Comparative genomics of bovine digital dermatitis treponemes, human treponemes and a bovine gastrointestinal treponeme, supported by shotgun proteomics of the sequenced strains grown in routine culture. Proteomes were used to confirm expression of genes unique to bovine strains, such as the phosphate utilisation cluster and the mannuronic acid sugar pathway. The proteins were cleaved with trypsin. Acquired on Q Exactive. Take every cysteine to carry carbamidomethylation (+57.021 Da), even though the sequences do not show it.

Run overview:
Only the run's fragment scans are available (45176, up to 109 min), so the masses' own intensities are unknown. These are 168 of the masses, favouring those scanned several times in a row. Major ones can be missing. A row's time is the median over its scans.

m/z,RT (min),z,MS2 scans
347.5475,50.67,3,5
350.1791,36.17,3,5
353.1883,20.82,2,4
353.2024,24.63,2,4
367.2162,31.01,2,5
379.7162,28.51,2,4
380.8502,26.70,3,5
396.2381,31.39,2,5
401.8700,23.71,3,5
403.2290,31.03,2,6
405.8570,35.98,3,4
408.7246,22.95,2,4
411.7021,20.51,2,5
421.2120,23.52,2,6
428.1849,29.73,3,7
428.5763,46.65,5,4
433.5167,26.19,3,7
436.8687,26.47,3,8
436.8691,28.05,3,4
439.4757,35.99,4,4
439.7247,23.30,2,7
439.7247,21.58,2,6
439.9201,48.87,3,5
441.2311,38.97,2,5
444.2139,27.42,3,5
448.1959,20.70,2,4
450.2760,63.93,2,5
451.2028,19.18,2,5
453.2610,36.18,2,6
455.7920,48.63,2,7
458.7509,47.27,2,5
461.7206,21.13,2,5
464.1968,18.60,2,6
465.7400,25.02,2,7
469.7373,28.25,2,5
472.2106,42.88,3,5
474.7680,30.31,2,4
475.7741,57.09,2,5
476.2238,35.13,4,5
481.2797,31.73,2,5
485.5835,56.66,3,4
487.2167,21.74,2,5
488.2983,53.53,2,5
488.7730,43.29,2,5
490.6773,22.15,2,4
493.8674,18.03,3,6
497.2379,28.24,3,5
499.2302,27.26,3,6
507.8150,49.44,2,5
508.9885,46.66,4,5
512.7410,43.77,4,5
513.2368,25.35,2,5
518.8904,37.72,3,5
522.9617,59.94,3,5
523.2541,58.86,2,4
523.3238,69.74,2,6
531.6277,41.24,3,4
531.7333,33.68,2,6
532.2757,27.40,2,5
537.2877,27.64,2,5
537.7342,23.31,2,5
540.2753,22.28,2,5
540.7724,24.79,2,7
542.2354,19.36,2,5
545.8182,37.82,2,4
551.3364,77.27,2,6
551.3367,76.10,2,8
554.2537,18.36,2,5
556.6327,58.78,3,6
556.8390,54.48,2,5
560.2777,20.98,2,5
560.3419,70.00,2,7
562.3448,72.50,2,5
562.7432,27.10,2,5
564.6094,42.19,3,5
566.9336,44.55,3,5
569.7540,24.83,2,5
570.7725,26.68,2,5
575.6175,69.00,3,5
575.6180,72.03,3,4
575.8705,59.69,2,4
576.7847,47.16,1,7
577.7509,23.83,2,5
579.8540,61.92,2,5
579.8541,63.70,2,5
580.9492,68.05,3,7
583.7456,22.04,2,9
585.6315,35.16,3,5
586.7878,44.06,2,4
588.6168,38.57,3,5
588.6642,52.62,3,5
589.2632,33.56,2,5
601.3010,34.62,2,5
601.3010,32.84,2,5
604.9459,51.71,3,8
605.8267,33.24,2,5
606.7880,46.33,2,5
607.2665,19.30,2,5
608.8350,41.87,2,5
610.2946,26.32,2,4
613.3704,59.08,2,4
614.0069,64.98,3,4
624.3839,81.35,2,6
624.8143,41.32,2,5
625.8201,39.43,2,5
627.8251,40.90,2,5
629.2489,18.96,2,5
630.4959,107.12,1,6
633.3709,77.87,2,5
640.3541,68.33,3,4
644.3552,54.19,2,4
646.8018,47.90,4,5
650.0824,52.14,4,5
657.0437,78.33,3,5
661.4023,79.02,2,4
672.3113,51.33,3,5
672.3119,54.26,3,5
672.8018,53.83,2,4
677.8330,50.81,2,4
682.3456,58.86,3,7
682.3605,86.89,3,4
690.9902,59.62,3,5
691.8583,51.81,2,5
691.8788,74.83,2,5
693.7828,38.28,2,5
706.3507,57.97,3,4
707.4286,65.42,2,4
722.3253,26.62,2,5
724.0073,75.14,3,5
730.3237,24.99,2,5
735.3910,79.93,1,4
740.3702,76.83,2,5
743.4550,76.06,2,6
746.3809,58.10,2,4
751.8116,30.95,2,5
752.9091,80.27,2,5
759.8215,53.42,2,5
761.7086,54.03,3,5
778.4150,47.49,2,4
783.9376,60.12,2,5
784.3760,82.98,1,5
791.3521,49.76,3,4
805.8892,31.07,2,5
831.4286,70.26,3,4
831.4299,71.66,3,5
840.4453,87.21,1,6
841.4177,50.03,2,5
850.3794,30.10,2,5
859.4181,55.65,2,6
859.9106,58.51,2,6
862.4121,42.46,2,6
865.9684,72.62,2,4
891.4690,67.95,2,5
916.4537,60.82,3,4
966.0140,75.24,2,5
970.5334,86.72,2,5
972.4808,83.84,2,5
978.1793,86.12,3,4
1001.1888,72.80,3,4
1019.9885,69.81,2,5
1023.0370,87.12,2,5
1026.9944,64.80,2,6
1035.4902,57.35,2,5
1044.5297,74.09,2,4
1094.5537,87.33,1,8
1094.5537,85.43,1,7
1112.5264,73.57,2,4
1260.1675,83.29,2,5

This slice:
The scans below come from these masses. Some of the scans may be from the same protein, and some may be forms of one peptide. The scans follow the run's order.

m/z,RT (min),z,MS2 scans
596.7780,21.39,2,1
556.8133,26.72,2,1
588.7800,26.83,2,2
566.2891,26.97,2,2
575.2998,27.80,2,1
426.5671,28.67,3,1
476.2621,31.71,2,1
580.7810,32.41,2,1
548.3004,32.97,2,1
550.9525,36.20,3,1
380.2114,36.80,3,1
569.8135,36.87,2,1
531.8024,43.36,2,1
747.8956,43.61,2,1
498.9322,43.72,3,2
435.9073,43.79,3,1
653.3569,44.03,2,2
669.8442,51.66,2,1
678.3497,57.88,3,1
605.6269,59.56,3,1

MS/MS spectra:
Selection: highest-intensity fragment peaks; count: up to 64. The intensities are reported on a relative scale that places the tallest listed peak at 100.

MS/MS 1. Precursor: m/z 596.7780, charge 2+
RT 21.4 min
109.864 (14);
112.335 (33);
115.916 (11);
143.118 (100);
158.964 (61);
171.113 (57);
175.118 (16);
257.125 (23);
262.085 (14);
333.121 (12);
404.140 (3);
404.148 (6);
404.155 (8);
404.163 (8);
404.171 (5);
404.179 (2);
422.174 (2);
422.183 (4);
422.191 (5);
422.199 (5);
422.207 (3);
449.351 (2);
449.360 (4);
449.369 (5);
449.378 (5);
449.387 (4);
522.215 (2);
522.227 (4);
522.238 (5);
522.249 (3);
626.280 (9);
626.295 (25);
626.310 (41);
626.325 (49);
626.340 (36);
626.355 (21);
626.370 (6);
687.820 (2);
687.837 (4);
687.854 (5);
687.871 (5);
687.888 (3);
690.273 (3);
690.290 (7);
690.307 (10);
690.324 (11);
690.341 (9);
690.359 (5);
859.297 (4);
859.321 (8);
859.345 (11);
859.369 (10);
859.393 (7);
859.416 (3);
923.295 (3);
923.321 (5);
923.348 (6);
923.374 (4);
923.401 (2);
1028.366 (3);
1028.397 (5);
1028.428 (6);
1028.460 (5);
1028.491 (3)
Peak assignments:
- 175.118: y(1)
- 522.238: y(4)
- 690.324: y(6)
- 257.125: b(3)
- 404.163: b(4)
- 626.325: y(6)-CH4SO
Interpretation: AANM[Oxidation]VPAEAM[Oxidation]R
Reliability: very likely, 90%

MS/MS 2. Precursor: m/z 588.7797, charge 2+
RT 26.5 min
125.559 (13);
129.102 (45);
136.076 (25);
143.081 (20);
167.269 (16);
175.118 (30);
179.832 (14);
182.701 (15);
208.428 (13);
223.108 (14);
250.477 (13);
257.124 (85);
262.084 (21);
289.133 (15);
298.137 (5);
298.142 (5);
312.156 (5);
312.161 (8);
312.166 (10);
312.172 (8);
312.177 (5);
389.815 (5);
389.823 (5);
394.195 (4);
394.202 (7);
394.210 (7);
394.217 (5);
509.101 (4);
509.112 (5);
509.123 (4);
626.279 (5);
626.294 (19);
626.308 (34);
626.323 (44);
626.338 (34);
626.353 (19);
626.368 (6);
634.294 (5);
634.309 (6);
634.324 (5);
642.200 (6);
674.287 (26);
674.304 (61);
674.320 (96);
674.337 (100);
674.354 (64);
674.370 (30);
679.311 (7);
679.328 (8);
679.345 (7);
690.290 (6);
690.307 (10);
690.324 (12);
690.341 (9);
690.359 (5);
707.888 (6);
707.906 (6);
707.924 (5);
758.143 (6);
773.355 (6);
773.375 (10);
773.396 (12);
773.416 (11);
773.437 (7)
Peak assignments:
- 175.118: y(1)
- 773.396: y(7)
- 143.081: b(2)
- 257.124: b(3)
- 289.133: y(2)-NH3
- 298.137: int(PAE)
Interpretation: AANM[Oxidation]VPAEAMR
Reliability: near certain, 99%

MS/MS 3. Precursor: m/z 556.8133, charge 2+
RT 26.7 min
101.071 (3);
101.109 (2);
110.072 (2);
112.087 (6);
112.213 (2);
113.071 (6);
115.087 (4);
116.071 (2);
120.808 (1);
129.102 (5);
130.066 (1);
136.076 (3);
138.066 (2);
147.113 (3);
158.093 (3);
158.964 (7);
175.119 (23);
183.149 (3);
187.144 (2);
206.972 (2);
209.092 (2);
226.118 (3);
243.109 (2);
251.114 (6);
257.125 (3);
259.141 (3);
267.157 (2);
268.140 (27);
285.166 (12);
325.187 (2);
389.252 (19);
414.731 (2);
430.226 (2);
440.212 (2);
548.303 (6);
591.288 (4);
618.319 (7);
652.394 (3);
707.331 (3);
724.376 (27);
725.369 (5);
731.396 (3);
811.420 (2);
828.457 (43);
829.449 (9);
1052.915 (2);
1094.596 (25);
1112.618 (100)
Peak assignments:
- 175.119: y(1)
- 389.252: y(3)
- 618.319: y(5)
- 731.396: y(6)
- 828.457: y(7)
- 414.731: y(7)^2
- 285.166: b(2)
- 724.376: b(6)
- 158.093: y(1)-NH3
- 259.141: y(2)-NH3
- 811.420: y(7)-NH3
- 267.157: b(2)-H2O
- 268.140: b(2)-NH3
- 101.071: a(1)
- 548.303: prec-NH3^2
- 1112.618: prec
- 325.187: int(PIN)
- 440.212: int(PIND)
- 112.087: immonium R-NH3
Interpretation: QRPINDLTR
Reliability: near certain, 99%

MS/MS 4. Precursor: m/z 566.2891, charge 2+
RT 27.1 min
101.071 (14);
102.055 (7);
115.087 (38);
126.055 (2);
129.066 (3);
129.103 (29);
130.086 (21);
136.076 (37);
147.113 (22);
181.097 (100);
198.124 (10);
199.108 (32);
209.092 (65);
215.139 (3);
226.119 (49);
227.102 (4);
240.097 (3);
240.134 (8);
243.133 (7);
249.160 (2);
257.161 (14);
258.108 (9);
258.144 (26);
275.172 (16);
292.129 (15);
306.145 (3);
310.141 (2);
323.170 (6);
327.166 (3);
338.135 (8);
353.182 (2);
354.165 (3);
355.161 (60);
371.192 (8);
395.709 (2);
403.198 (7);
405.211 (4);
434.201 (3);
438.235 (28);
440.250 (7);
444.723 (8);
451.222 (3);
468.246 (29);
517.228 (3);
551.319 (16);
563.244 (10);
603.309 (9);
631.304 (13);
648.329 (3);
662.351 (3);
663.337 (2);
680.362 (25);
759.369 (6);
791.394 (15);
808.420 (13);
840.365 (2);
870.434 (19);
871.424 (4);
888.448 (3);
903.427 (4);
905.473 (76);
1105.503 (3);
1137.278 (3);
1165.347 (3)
Peak assignments:
- 147.113: y(1)
- 275.172: y(2)
- 438.235: y(3)
- 551.319: y(4)
- 680.362: y(5)
- 808.420: y(6)
- 905.473: y(7)
- 227.102: b(2)
- 129.103: y(1)-H2O
- 130.086: y(1)-NH3
- 257.161: y(2)-H2O
- 258.144: y(2)-NH3
- 662.351: y(5)-H2O
- 663.337: y(5)-NH3
- 791.394: y(6)-NH3
- 395.709: y(6)-H2O^2
- 888.448: y(7)-NH3
- 444.723: y(7)-NH3^2
- 209.092: b(2)-H2O
- 306.145: b(3)-H2O
- 434.201: b(4)-H2O
- 563.244: b(5)-H2O
- 102.055: a(1)
- 199.108: a(2)
- 198.124: int(PQ-CO)
- 215.139: int(EL-CO)
- 226.119: int(PQ)
- 240.097: int(QE-H2O)
- 243.133: int(EL)
- 258.108: int(QE)
- 292.129: int(YQ)
- 323.170: int(PPQ)
- 353.182: int(QEL-H2O)
- 355.161: int(PQE)
- 371.192: int(QEL)
- 405.211: int(LYQ)
- 468.246: int(PQEL)
- 631.304: int(PQELY)
- 759.369: int(PQELYQ)
- 101.071: immonium Q
- 136.076: immonium Y
Interpretation: EPPQELYQK
Reliability: near certain, 99%

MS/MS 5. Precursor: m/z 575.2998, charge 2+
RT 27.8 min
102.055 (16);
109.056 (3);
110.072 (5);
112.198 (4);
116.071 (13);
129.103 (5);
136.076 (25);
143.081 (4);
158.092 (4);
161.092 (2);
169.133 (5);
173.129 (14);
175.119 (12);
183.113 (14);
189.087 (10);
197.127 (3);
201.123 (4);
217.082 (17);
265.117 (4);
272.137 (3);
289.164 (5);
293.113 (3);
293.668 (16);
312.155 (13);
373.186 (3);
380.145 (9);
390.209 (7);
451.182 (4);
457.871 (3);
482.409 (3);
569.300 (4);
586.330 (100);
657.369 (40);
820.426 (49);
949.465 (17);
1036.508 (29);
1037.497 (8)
Peak assignments:
- 175.119: y(1)
- 289.164: y(2)
- 390.209: y(3)
- 586.330: y(5)
- 293.668: y(5)^2
- 657.369: y(6)
- 820.426: y(7)
- 949.465: y(8)
- 1036.508: y(9)
- 201.123: b(2)
- 158.092: y(1)-NH3
- 272.137: y(2)-NH3
- 373.186: y(3)-NH3
- 569.300: y(5)-NH3
- 183.113: b(2)-H2O
- 312.155: b(3)-H2O
- 173.129: a(2)
- 169.133: int(PV-CO)
- 189.087: int(SE-CO)
- 197.127: int(PV)
- 217.082: int(SE)
- 265.117: int(EY-CO)
- 293.113: int(EY)
- 380.145: int(SEY)
- 451.182: int(SEYA)
- 102.055: immonium E
- 136.076: immonium Y
Interpretation: ISEYAPVTNR
Reliability: near certain, 99%

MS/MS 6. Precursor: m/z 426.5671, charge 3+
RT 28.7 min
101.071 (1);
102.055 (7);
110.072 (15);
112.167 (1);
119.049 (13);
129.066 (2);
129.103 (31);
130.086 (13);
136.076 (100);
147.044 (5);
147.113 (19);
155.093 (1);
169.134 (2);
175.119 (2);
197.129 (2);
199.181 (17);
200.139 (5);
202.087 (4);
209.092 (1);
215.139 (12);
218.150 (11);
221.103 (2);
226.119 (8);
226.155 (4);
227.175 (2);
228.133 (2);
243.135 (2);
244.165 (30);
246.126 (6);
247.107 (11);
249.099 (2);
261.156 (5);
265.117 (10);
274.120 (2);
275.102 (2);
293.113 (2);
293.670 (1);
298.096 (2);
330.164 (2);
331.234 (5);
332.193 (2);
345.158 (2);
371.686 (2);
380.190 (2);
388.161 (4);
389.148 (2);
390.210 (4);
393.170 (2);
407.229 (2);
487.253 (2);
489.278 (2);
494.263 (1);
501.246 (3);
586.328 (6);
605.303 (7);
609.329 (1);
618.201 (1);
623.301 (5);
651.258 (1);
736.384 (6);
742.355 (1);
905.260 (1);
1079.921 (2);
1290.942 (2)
Compared with scan 5, this peptide measures about 128.09 Da heavier. Recurring here: that scan's y(1), y(3), y(5) and y(5)^2.
Peak assignments:
- 175.119: y(1)
- 390.210: y(3)
- 489.278: y(4)
- 586.328: y(5)
- 293.670: y(5)^2
- 330.164: int(ISE)
- 102.055: immonium E
- 136.076: immonium Y
Interpretation: KISEYAPVTNR
Reliability: very likely, 90%
Probably mixed in: LLESYPK (2+, m/z 425.24): y(1) 147.113, b(2) 227.175, y(2) 244.165, y(3) 407.229, y(4) 494.263, y(5) 623.301, y(6) 736.384

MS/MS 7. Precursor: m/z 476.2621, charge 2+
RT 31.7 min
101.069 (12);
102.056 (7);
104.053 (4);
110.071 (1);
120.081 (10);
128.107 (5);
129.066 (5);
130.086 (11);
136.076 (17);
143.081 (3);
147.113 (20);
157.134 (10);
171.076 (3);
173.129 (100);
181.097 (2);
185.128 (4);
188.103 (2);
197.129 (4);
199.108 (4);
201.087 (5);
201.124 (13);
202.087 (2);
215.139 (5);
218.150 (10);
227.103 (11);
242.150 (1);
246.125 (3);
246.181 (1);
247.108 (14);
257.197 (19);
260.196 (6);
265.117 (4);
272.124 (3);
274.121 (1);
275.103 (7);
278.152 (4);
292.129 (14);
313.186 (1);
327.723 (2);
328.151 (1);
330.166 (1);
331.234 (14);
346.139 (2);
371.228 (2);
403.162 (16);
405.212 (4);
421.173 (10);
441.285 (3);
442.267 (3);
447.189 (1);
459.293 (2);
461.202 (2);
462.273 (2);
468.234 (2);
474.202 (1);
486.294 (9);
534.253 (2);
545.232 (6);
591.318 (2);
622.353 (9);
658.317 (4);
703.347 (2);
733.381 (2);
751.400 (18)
Peak assignments:
- 147.113: y(1)
- 218.150: y(2)
- 331.234: y(3)
- 459.293: y(4)
- 622.353: y(5)
- 751.400: y(6)
- 201.124: b(2)
- 330.166: b(3)
- 130.086: y(1)-NH3
- 441.285: y(4)-H2O
- 442.267: y(4)-NH3
- 733.381: y(6)-H2O
- 173.129: a(2)
- 157.134: int(LA-CO)
- 185.128: int(LA)
- 242.150: int(QL)
- 292.129: int(YQ)
- 313.186: int(QLA)
- 403.162: int(EYQ-H2O)
- 405.212: int(YQL)
- 421.173: int(EYQ)
- 534.253: int(LEYQ)
- 102.056: immonium E
- 136.076: immonium Y
Interpretation: SLEYQLAK
Reliability: near certain, 99%

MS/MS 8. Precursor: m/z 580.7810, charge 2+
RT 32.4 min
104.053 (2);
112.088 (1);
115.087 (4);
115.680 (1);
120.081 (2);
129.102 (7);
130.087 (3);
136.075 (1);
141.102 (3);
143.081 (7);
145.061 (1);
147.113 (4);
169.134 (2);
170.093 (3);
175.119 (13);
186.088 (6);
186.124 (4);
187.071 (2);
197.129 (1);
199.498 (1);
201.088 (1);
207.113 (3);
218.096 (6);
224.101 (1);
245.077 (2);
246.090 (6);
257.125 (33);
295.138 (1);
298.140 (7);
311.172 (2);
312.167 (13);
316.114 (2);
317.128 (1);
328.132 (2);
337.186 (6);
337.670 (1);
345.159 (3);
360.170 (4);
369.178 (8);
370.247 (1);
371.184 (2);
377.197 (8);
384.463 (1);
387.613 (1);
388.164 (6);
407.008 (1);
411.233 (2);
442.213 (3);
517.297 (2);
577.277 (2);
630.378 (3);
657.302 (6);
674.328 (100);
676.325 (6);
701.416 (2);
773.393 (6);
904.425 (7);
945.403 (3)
Against scan 2, the neutral mass is about 16.00 Da lighter. The peaks in common include scan 2's b(2), b(3), y(1) and y(7).
Peak assignments:
- 175.119: y(1)
- 377.197: y(3)
- 577.277: y(5)
- 674.328: y(6)
- 337.670: y(6)^2
- 773.393: y(7)
- 143.081: b(2)
- 257.125: b(3)
- 388.164: b(4)
- 360.170: y(3)-NH3
- 657.302: y(6)-NH3
- 115.087: a(2)
- 169.134: int(VP-CO)
- 186.088: int(AN)
- 197.129: int(VP)
- 201.088: int(AE)
- 218.096: int(NM-CO)
- 246.090: int(NM)
- 298.140: int(PAE)
- 317.128: int(ANM)
- 345.159: int(NMV)
- 369.178: int(PAEA)
- 442.213: int(NMVP)
- 104.053: immonium M
- 112.088: immonium R-NH3
Interpretation: AANMVPAEAMR
Reliability: near certain, 99%

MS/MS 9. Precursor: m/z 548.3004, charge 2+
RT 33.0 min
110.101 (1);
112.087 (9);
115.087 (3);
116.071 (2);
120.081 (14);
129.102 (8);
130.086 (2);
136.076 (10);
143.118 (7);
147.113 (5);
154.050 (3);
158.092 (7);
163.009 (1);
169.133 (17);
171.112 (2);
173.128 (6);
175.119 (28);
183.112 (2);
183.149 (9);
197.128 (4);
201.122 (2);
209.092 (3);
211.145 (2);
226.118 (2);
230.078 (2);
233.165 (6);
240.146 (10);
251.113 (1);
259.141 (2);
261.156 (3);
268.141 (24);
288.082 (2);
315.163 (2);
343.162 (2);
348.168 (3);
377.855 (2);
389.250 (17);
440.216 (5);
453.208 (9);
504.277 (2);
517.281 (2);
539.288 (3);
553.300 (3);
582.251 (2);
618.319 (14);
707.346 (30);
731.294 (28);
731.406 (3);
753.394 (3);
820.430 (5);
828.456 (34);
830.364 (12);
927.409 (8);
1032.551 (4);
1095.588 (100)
Relative to scan 3, the neutral mass is about 17.03 Da lighter. Shared peaks include scan 3's y(1), y(3), y(5), y(6) and y(7). Moved by the same mass: scan 3's b(2) to 268.141, b(6) to 707.346.
Peak assignments:
- 175.119: y(1)
- 389.250: y(3)
- 504.277: y(4)
- 618.319: y(5)
- 731.406: y(6)
- 828.456: y(7)
- 268.141: b(2)
- 707.346: b(6)
- 820.430: b(7)
- 158.092: y(1)-NH3
- 259.141: y(2)-NH3
- 251.113: b(2)-NH3
- 348.168: b(3)-NH3
- 240.146: a(2)
- 539.288: prec-H2O^2
- 1095.588: prec
- 343.162: int(IND)
- 440.216: int(PIND)
- 553.300: int(PINDL)
- 112.087: immonium R-NH3
Interpretation: [Gln->pyro-Glu]-QRPINDLTR
Reliability: near certain, 99%

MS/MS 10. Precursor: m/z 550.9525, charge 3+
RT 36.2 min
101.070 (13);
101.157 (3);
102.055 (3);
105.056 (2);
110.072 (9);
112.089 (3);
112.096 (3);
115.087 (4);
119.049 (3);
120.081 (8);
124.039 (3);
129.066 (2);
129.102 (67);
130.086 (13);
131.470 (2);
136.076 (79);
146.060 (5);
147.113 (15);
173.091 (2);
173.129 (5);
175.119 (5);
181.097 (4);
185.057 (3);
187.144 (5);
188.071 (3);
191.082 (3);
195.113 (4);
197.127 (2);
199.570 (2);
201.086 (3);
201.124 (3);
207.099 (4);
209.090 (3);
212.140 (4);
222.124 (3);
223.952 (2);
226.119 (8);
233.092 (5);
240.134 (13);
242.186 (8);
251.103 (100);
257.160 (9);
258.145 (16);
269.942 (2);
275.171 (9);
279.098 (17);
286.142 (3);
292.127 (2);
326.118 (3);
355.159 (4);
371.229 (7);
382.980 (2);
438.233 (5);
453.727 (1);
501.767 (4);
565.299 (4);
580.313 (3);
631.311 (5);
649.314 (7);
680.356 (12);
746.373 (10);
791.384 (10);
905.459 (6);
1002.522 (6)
Against scan 4, the neutral mass is about 519.27 Da heavier. Shared peaks include that scan's y(1), y(2), y(3), y(5) and y(7). Shifted by that mass: scan 4's b(2) to 746.373 (b(6) here).
Peak assignments:
- 147.113: y(1)
- 275.171: y(2)
- 438.233: y(3)
- 680.356: y(5)
- 905.459: y(7)
- 1002.522: y(8)
- 501.767: y(8)^2
- 279.098: b(2)
- 649.314: b(5)
- 746.373: b(6)
- 129.102: y(1)-H2O
- 130.086: y(1)-NH3
- 257.160: y(2)-H2O
- 258.145: y(2)-NH3
- 791.384: y(6)-NH3
- 631.311: b(5)-H2O
- 251.103: a(2)
- 195.113: int(PP)
- 226.119: int(PQ)
- 242.186: int(IK)
- 292.127: int(YQ)
- 355.159: int(PQE)
- 371.229: int(IKE)
- 565.299: int(PPQEL)
- 101.070: immonium Q
- 102.055: immonium E
- 136.076: immonium Y
Interpretation: DYIKEPPQELYQK
Reliability: near certain, 99%

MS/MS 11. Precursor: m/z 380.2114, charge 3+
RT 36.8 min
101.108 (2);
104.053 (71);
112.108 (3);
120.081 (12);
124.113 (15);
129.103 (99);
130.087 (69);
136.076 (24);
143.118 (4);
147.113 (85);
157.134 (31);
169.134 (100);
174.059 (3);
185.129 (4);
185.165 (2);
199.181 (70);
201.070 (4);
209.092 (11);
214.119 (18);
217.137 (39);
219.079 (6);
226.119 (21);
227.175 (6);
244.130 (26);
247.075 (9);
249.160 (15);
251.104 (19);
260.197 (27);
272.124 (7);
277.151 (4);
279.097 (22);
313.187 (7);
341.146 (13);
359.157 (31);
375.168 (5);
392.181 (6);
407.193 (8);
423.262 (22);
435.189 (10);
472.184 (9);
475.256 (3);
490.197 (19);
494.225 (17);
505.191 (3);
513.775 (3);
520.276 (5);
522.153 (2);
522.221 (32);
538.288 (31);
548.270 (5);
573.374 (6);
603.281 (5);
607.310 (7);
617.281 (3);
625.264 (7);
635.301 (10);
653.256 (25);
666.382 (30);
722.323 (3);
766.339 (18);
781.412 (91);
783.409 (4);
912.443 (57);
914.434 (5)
Peak assignments:
- 147.113: y(1)
- 260.197: y(2)
- 423.262: y(3)
- 538.288: y(4)
- 666.382: y(5)
- 781.412: y(6)
- 912.443: y(7)
- 227.175: b(2)
- 129.103: y(1)-H2O
- 130.087: y(1)-NH3
- 520.276: y(4)-H2O
- 199.181: a(2)
- 219.079: int(MD-CO)
- 244.130: int(DK)
- 247.075: int(MD)
- 251.104: int(DY-CO)
- 279.097: int(DY)
- 359.157: int(DKD)
- 375.168: int(MDK)
- 392.181: int(DYI)
- 407.193: int(KDY)
- 490.197: int(MDKD)
- 522.221: int(DKDY)
- 101.108: immonium K
- 104.053: immonium M
- 136.076: immonium Y
Interpretation: LLMDKDYIK
Reliability: near certain, 99%

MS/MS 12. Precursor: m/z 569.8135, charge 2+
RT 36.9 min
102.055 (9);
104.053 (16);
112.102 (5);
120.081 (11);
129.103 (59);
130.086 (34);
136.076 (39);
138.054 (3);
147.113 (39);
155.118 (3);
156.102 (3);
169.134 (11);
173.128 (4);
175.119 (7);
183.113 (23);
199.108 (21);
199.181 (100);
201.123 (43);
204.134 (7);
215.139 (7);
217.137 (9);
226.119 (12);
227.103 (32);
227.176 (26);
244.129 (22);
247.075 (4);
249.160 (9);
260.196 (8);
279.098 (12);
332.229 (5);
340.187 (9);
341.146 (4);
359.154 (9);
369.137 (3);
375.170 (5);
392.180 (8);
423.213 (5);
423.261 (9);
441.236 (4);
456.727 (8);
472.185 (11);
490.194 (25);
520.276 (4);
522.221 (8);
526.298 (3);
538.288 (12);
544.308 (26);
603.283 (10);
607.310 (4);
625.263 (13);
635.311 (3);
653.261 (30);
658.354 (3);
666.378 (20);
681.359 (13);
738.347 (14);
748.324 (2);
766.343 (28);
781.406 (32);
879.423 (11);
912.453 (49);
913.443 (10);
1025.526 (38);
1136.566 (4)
The same neutral mass as scan 11, in a different charge state and at about the same time. The peaks in common include that scan's b(2), y(1), y(2), y(3), y(4), y(5), y(6) and y(7).
Peak assignments:
- 147.113: y(1)
- 260.196: y(2)
- 423.261: y(3)
- 538.288: y(4)
- 666.378: y(5)
- 781.406: y(6)
- 912.453: y(7)
- 456.727: y(7)^2
- 1025.526: y(8)
- 227.176: b(2)
- 879.423: b(7)
- 129.103: y(1)-H2O
- 130.086: y(1)-NH3
- 520.276: y(4)-H2O
- 199.181: a(2)
- 244.129: int(DK)
- 247.075: int(MD)
- 279.098: int(DY)
- 359.154: int(DKD)
- 375.170: int(MDK)
- 392.180: int(DYI)
- 490.194: int(MDKD)
- 522.221: int(DKDY)
- 104.053: immonium M
- 136.076: immonium Y
Interpretation: LLMDKDYIK
Reliability: near certain, 99%

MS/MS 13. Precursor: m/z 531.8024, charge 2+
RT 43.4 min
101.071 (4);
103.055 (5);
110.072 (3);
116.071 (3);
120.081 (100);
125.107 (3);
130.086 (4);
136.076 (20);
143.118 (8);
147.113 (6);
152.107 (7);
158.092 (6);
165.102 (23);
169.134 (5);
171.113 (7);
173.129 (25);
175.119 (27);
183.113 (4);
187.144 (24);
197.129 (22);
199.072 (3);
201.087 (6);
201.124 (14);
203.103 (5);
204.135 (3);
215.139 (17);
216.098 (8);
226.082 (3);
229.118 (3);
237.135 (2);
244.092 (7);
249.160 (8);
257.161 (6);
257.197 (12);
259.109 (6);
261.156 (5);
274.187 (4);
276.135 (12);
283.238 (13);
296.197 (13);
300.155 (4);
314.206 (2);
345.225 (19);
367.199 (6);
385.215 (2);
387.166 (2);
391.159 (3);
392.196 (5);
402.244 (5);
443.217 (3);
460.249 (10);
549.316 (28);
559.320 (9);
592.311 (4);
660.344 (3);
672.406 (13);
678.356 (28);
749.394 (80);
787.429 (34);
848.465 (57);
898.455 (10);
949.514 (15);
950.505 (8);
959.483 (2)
Peak assignments:
- 175.119: y(1)
- 274.187: y(2)
- 402.244: y(3)
- 549.316: y(4)
- 678.356: y(5)
- 749.394: y(6)
- 848.465: y(7)
- 949.514: y(8)
- 215.139: b(2)
- 314.206: b(3)
- 158.092: y(1)-NH3
- 257.161: y(2)-NH3
- 385.215: y(3)-NH3
- 660.344: y(5)-H2O
- 197.129: b(2)-H2O
- 296.197: b(3)-H2O
- 187.144: a(2)
- 143.118: int(VA-CO)
- 171.113: int(VA)
- 173.129: int(TV-CO)
- 183.113: int(TV-H2O)
- 201.087: int(AE)
- 201.124: int(TV)
- 276.135: int(FQ)
- 300.155: int(VAE)
- 101.071: immonium Q
- 120.081: immonium F
Interpretation: LTVAEFQVR
Reliability: near certain, 99%

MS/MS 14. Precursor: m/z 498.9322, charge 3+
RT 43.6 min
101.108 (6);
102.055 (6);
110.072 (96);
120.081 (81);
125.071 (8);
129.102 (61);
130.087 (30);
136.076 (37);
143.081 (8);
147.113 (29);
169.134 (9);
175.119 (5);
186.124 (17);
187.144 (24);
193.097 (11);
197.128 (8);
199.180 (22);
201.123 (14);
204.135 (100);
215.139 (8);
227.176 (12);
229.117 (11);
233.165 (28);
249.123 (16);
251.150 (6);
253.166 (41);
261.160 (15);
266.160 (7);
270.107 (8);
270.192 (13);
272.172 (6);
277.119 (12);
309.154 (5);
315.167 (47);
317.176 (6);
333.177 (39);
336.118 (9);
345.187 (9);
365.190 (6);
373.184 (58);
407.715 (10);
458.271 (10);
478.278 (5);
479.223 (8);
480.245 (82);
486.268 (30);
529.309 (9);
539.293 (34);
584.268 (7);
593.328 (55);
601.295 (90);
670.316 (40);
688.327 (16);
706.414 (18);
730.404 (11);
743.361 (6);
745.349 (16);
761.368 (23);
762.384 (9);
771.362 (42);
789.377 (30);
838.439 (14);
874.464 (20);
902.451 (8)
Peak assignments:
- 147.113: y(1)
- 204.135: y(2)
- 333.177: y(3)
- 480.245: y(4)
- 593.328: y(5)
- 706.414: y(6)
- 373.184: b(3)
- 486.268: b(4)
- 601.295: b(5)
- 688.327: b(6)
- 789.377: b(7)
- 902.451: b(8)
- 129.102: y(1)-H2O
- 130.087: y(1)-NH3
- 186.124: y(2)-H2O
- 315.167: y(3)-H2O
- 584.268: b(5)-NH3
- 670.316: b(6)-H2O
- 771.362: b(7)-H2O
- 345.187: a(3)
- 458.271: a(4)
- 874.464: a(8)
- 187.144: int(TL-CO)
- 197.128: int(TL-H2O)
- 199.180: int(LI-CO)
- 201.123: int(LD-CO)
- 215.139: int(TL)
- 227.176: int(LI)
- 229.117: int(LD)
- 233.165: int(IF-CO)
- 249.123: int(FE-CO)
- 261.160: int(IF)
- 277.119: int(FE)
- 101.108: immonium K
- 102.055: immonium E
- 120.081: immonium F
Interpretation: RSELDSTLIFEGK
Reliability: near certain, 99%

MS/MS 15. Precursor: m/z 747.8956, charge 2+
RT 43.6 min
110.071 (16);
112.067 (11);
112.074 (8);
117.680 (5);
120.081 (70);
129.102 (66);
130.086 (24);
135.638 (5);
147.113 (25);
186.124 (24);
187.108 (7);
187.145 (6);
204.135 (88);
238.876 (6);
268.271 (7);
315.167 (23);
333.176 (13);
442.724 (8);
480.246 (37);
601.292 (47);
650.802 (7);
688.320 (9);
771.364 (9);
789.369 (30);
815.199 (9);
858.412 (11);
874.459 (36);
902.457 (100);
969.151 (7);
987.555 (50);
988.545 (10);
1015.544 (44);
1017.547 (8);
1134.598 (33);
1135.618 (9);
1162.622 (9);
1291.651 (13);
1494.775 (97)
The same neutral mass as scan 14, in a different charge state and at about the same time. Recurring here: scan 14's b(5), b(6), b(7), b(8), y(1), y(2), y(3) and y(4).
Peak assignments:
- 147.113: y(1)
- 204.135: y(2)
- 333.176: y(3)
- 480.246: y(4)
- 601.292: b(5)
- 688.320: b(6)
- 789.369: b(7)
- 902.457: b(8)
- 1015.544: b(9)
- 1162.622: b(10)
- 1291.651: b(11)
- 129.102: y(1)-H2O
- 130.086: y(1)-NH3
- 186.124: y(2)-H2O
- 187.108: y(2)-NH3
- 315.167: y(3)-H2O
- 771.364: b(7)-H2O
- 442.724: b(8)-H2O^2
- 874.459: a(8)
- 1494.775: prec
- 120.081: immonium F
Interpretation: RSELDSTLIFEGK
Reliability: near certain, 99%

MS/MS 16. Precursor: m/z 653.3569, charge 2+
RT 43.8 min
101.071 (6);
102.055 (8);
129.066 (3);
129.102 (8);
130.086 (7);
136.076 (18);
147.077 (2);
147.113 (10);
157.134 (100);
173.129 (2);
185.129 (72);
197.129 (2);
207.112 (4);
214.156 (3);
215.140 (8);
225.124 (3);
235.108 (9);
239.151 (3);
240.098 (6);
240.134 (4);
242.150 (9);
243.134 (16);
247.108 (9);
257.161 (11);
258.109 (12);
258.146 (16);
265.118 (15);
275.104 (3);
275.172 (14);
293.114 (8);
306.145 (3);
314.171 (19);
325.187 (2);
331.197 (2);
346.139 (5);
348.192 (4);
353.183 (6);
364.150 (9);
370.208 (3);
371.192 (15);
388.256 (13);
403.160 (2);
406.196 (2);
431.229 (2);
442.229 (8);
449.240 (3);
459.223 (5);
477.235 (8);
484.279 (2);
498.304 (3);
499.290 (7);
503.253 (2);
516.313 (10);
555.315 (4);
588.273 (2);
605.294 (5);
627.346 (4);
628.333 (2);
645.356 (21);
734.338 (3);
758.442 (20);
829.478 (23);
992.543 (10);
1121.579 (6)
Peak assignments:
- 147.113: y(1)
- 275.172: y(2)
- 388.256: y(3)
- 516.313: y(4)
- 645.356: y(5)
- 758.442: y(6)
- 829.478: y(7)
- 992.543: y(8)
- 1121.579: y(9)
- 185.129: b(2)
- 314.171: b(3)
- 477.235: b(4)
- 129.102: y(1)-H2O
- 130.086: y(1)-NH3
- 257.161: y(2)-H2O
- 258.146: y(2)-NH3
- 498.304: y(4)-H2O
- 499.290: y(4)-NH3
- 627.346: y(5)-H2O
- 628.333: y(5)-NH3
- 459.223: b(4)-H2O
- 157.134: a(2)
- 449.240: a(4)
- 207.112: int(YA-CO)
- 214.156: int(QI-CO)
- 215.140: int(LE-CO)
- 225.124: int(LE-H2O)
- 235.108: int(YA)
- 240.098: int(EQ-H2O)
- 242.150: int(QI)
- 243.134: int(LE)
- 258.109: int(EQ)
- 265.118: int(EY-CO)
- 275.104: int(EY-H2O)
- 293.114: int(EY)
- 346.139: int(EYA-H2O)
- 348.192: int(YAI)
- 353.183: int(IEQ-H2O)
- 364.150: int(EYA)
- 370.208: int(QIQ)
- 371.192: int(IEQ)
- 406.196: int(LEY)
- 442.229: int(AIEQ)
- 484.279: int(IEQI)
- 101.071: immonium Q
- 102.055: immonium E
- 136.076: immonium Y
Interpretation: ALEYAIEQIQK
Reliability: near certain, 99%

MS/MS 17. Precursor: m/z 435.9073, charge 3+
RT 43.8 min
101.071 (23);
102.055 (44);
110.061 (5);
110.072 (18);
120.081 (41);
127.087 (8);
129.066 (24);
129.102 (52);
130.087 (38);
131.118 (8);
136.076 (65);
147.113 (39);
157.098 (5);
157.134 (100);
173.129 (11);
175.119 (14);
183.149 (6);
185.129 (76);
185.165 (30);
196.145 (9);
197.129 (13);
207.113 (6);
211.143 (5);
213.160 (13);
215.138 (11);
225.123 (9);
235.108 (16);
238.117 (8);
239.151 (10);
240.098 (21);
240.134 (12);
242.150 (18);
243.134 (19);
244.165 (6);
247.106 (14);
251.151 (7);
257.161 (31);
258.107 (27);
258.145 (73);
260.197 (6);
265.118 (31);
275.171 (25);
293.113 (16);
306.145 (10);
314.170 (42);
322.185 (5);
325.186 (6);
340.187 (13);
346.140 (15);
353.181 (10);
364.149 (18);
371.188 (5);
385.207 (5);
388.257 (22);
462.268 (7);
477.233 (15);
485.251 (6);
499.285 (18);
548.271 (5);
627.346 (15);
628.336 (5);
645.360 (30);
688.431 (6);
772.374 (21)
The same neutral mass as scan 16, in a different charge state and at about the same time. Shared peaks include scan 16's b(2), b(3), b(4), y(1), y(2), y(3) and y(5).
Peak assignments:
- 147.113: y(1)
- 275.171: y(2)
- 388.257: y(3)
- 645.360: y(5)
- 185.129: b(2)
- 314.170: b(3)
- 477.233: b(4)
- 548.271: b(5)
- 129.102: y(1)-H2O
- 130.087: y(1)-NH3
- 257.161: y(2)-H2O
- 258.145: y(2)-NH3
- 499.285: y(4)-NH3
- 627.346: y(5)-H2O
- 628.336: y(5)-NH3
- 157.134: a(2)
- 207.113: int(YA-CO)
- 215.138: int(LE-CO)
- 225.123: int(LE-H2O)
- 235.108: int(YA)
- 240.098: int(EQ-H2O)
- 242.150: int(QI)
- 243.134: int(LE)
- 258.107: int(EQ)
- 265.118: int(EY-CO)
- 293.113: int(EY)
- 346.140: int(EYA-H2O)
- 364.149: int(EYA)
- 101.071: immonium Q
- 102.055: immonium E
- 136.076: immonium Y
Interpretation: ALEYAIEQIQK
Reliability: near certain, 99%

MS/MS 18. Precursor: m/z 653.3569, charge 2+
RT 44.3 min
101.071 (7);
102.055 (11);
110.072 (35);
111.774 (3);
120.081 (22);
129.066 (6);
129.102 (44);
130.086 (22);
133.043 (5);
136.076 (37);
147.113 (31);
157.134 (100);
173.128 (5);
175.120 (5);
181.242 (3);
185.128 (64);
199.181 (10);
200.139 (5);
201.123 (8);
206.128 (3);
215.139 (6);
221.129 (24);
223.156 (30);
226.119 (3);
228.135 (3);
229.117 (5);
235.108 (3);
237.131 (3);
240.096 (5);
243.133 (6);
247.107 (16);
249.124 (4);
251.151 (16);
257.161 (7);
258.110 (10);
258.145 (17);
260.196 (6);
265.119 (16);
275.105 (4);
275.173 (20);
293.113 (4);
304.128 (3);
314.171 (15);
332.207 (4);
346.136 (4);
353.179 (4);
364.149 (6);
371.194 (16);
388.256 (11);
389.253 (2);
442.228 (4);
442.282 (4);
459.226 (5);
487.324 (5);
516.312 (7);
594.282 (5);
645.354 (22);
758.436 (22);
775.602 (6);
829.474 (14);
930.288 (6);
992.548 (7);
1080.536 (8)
The same precursor as scan 16. Shared peaks include that scan's y(1), y(2), y(3), y(4), y(5), y(6), y(7) and y(8).
Peak assignments:
- 147.113: y(1)
- 275.173: y(2)
- 388.256: y(3)
- 516.312: y(4)
- 645.354: y(5)
- 758.436: y(6)
- 829.474: y(7)
- 992.548: y(8)
- 185.128: b(2)
- 314.171: b(3)
- 129.102: y(1)-H2O
- 130.086: y(1)-NH3
- 257.161: y(2)-H2O
- 258.145: y(2)-NH3
- 459.226: b(4)-H2O
- 157.134: a(2)
- 215.139: int(LE-CO)
- 235.108: int(YA)
- 240.096: int(EQ-H2O)
- 243.133: int(LE)
- 258.110: int(EQ)
- 265.119: int(EY-CO)
- 275.105: int(EY-H2O)
- 293.113: int(EY)
- 353.179: int(IEQ-H2O)
- 364.149: int(EYA)
- 371.194: int(IEQ)
- 442.228: int(AIEQ)
- 101.071: immonium Q
- 102.055: immonium E
- 136.076: immonium Y
Interpretation: ALEYAIEQIQK
Reliability: near certain, 99%

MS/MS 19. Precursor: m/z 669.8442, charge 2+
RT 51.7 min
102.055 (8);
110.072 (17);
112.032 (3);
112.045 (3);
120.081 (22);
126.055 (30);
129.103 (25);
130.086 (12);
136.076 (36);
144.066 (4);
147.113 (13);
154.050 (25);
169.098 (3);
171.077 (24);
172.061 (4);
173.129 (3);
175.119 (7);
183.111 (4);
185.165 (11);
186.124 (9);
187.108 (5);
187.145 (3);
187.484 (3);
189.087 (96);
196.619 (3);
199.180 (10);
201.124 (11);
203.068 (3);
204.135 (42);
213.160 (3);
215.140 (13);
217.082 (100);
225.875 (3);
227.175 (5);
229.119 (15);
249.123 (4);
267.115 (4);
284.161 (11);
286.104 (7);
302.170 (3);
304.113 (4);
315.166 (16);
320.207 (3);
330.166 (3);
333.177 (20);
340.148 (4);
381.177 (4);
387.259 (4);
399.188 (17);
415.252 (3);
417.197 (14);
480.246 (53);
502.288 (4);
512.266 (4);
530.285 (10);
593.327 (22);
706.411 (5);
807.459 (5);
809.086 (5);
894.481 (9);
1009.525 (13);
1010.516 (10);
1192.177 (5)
Compared with scan 14, the neutral mass is about 156.10 Da lighter. The peaks in common include scan 14's y(1), y(2), y(3), y(4), y(5) and y(6). Moved by the same mass: that scan's b(3) to 217.082 (b(2) here), b(4) to 330.166 (b(3) here).
Peak assignments:
- 147.113: y(1)
- 204.135: y(2)
- 333.177: y(3)
- 480.246: y(4)
- 593.327: y(5)
- 706.411: y(6)
- 807.459: y(7)
- 894.481: y(8)
- 1009.525: y(9)
- 217.082: b(2)
- 330.166: b(3)
- 129.103: y(1)-H2O
- 130.086: y(1)-NH3
- 186.124: y(2)-H2O
- 187.108: y(2)-NH3
- 315.166: y(3)-H2O
- 189.087: a(2)
- 302.170: a(3)
- 187.145: int(TL-CO)
- 199.180: int(LI-CO)
- 201.124: int(LD-CO)
- 203.068: int(DS)
- 215.140: int(TL)
- 227.175: int(LI)
- 229.119: int(LD)
- 286.104: int(DST-H2O)
- 304.113: int(DST)
- 415.252: int(STLI)
- 417.197: int(LDST)
- 102.055: immonium E
- 120.081: immonium F
Interpretation: SELDSTLIFEGK
Reliability: near certain, 99%

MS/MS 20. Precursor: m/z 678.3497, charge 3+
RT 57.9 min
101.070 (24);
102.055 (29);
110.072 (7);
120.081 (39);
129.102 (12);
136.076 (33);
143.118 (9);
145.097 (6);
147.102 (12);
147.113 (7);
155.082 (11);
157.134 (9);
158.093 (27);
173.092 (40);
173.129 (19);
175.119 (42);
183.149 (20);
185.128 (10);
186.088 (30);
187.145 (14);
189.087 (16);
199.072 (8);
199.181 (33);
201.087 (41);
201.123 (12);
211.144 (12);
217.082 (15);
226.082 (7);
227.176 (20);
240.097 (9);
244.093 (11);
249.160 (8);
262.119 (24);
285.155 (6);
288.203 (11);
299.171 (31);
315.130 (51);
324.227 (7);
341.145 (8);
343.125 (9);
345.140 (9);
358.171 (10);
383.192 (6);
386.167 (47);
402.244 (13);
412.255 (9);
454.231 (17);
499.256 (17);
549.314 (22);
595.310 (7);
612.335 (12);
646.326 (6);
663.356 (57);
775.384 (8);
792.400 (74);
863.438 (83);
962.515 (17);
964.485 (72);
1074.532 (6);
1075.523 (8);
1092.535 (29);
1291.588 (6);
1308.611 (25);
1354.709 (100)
Peak assignments:
- 175.119: y(1)
- 288.203: y(2)
- 402.244: y(3)
- 549.314: y(4)
- 663.356: y(5)
- 792.400: y(6)
- 863.438: y(7)
- 964.485: y(8)
- 1092.535: y(9)
- 1308.611: y(11)
- 201.087: b(2)
- 315.130: b(3)
- 386.167: b(4)
- 499.256: b(5)
- 612.335: b(6)
- 158.093: y(1)-NH3
- 646.326: y(5)-NH3
- 1074.532: y(9)-H2O
- 1075.523: y(9)-NH3
- 1291.588: y(11)-NH3
- 595.310: b(6)-NH3
- 173.092: a(2)
- 358.171: a(4)
- 157.134: int(AI-CO)
- 173.129: int(IS-CO)
- 185.128: int(AI)
- 186.088: int(NA)
- 189.087: int(SE-CO)
- 199.072: int(SE-H2O)
- 199.181: int(IL-CO)
- 201.123: int(IS)
- 217.082: int(SE)
- 226.082: int(EN-H2O)
- 227.176: int(IL)
- 244.093: int(EN)
- 262.119: int(NF)
- 299.171: int(NAI)
- 345.140: int(SEQ)
- 412.255: int(NAIL)
- 101.070: immonium Q
- 102.055: immonium E
- 120.081: immonium F
Interpretation: AENAILISEQTAENFNIR
Reliability: near certain, 99%

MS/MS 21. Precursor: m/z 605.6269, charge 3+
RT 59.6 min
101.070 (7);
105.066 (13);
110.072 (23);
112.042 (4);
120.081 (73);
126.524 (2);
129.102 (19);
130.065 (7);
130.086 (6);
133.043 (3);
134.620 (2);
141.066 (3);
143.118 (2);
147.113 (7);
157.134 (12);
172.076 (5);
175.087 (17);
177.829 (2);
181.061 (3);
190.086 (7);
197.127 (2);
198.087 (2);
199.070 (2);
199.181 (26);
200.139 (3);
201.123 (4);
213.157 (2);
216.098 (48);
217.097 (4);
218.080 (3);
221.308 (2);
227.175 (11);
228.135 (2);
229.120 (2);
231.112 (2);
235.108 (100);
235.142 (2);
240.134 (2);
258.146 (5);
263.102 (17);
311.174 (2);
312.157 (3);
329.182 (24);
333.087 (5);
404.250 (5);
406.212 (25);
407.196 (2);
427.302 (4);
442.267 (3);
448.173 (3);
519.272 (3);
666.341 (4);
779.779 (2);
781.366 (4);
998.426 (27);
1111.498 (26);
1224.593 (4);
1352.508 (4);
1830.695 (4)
Peak assignments:
- 147.113: y(1)
- 404.250: y(3)
- 519.272: y(4)
- 666.341: y(5)
- 781.366: y(6)
- 998.426: y(8)
- 1111.498: y(9)
- 1224.593: y(10)
- 263.102: b(2)
- 129.102: y(1)-H2O
- 130.086: y(1)-NH3
- 258.146: y(2)-H2O
- 235.108: a(2)
- 198.087: int(SQ-H2O)
- 199.181: int(LI-CO)
- 216.098: int(SQ)
- 227.175: int(LI)
- 329.182: int(SQL)
- 333.087: int(GCD)
- 442.267: int(SQLI)
- 101.070: immonium Q
- 120.081: immonium F
- 133.043: immonium C(cam)
Interpretation: DFSQLILGCDFDKEK
Reliability: near certain, 99%

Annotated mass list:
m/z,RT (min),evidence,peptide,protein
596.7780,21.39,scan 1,AANM[Oxidation]VPAEAM[Oxidation]R,ABC transporter permease (S6A4E9)
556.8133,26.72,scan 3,QRPINDLTR,ABC transporter permease (S6A4E9)
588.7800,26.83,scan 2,AANM[Oxidation]VPAEAMR,ABC transporter permease (S6A4E9)
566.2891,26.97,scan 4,EPPQELYQK,Malate dehydrogenase (S6A8T0)
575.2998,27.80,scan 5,ISEYAPVTNR,ABC transporter permease (S6A4E9)
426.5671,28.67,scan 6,KISEYAPVTNR,ABC transporter permease (S6A4E9)
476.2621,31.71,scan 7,SLEYQLAK,ABC transporter permease (S6A4E9)
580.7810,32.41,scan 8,AANMVPAEAMR,ABC transporter permease (S6A4E9)
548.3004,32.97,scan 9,[Gln->pyro-Glu]-QRPINDLTR,ABC transporter permease (S6A4E9)
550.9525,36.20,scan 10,DYIKEPPQELYQK,Malate dehydrogenase (S6A8T0)
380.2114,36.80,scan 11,LLMDKDYIK,Malate dehydrogenase (S6A8T0)
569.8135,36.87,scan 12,LLMDKDYIK,Malate dehydrogenase (S6A8T0)
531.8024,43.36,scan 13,LTVAEFQVR,ABC transporter permease (S6A4E9)
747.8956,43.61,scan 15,RSELDSTLIFEGK,ABC transporter permease (S6A4E9)
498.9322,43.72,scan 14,RSELDSTLIFEGK,ABC transporter permease (S6A4E9)
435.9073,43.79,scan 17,ALEYAIEQIQK,Malate dehydrogenase (S6A8T0)
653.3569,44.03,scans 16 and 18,ALEYAIEQIQK,Malate dehydrogenase (S6A8T0)
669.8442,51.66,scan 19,SELDSTLIFEGK,ABC transporter permease (S6A4E9)
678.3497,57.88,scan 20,AENAILISEQTAENFNIR,ABC transporter permease (S6A4E9)
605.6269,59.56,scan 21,DFSQLILGCDFDKEK,ABC transporter permease (S6A4E9)

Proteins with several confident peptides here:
- Scans 1, 2, 3, 5, 6, 7, 8, 9, 13, 14, 15, 19, 20 and 21: 10 peptides of ABC transporter permease (TPE_1912, S6A4E9, Treponema pedis). These scans cover residues 45-52, 102-129, 147-164, 180-188, 243-253, 262-270 and 429-439 of its 442 residues.
- Scans 4, 10, 11, 12, 16, 17 and 18: 4 peptides of Malate dehydrogenase (TPE_1890, S6A8T0, Treponema pedis). These scans cover residues 467-495 of its 498 residues.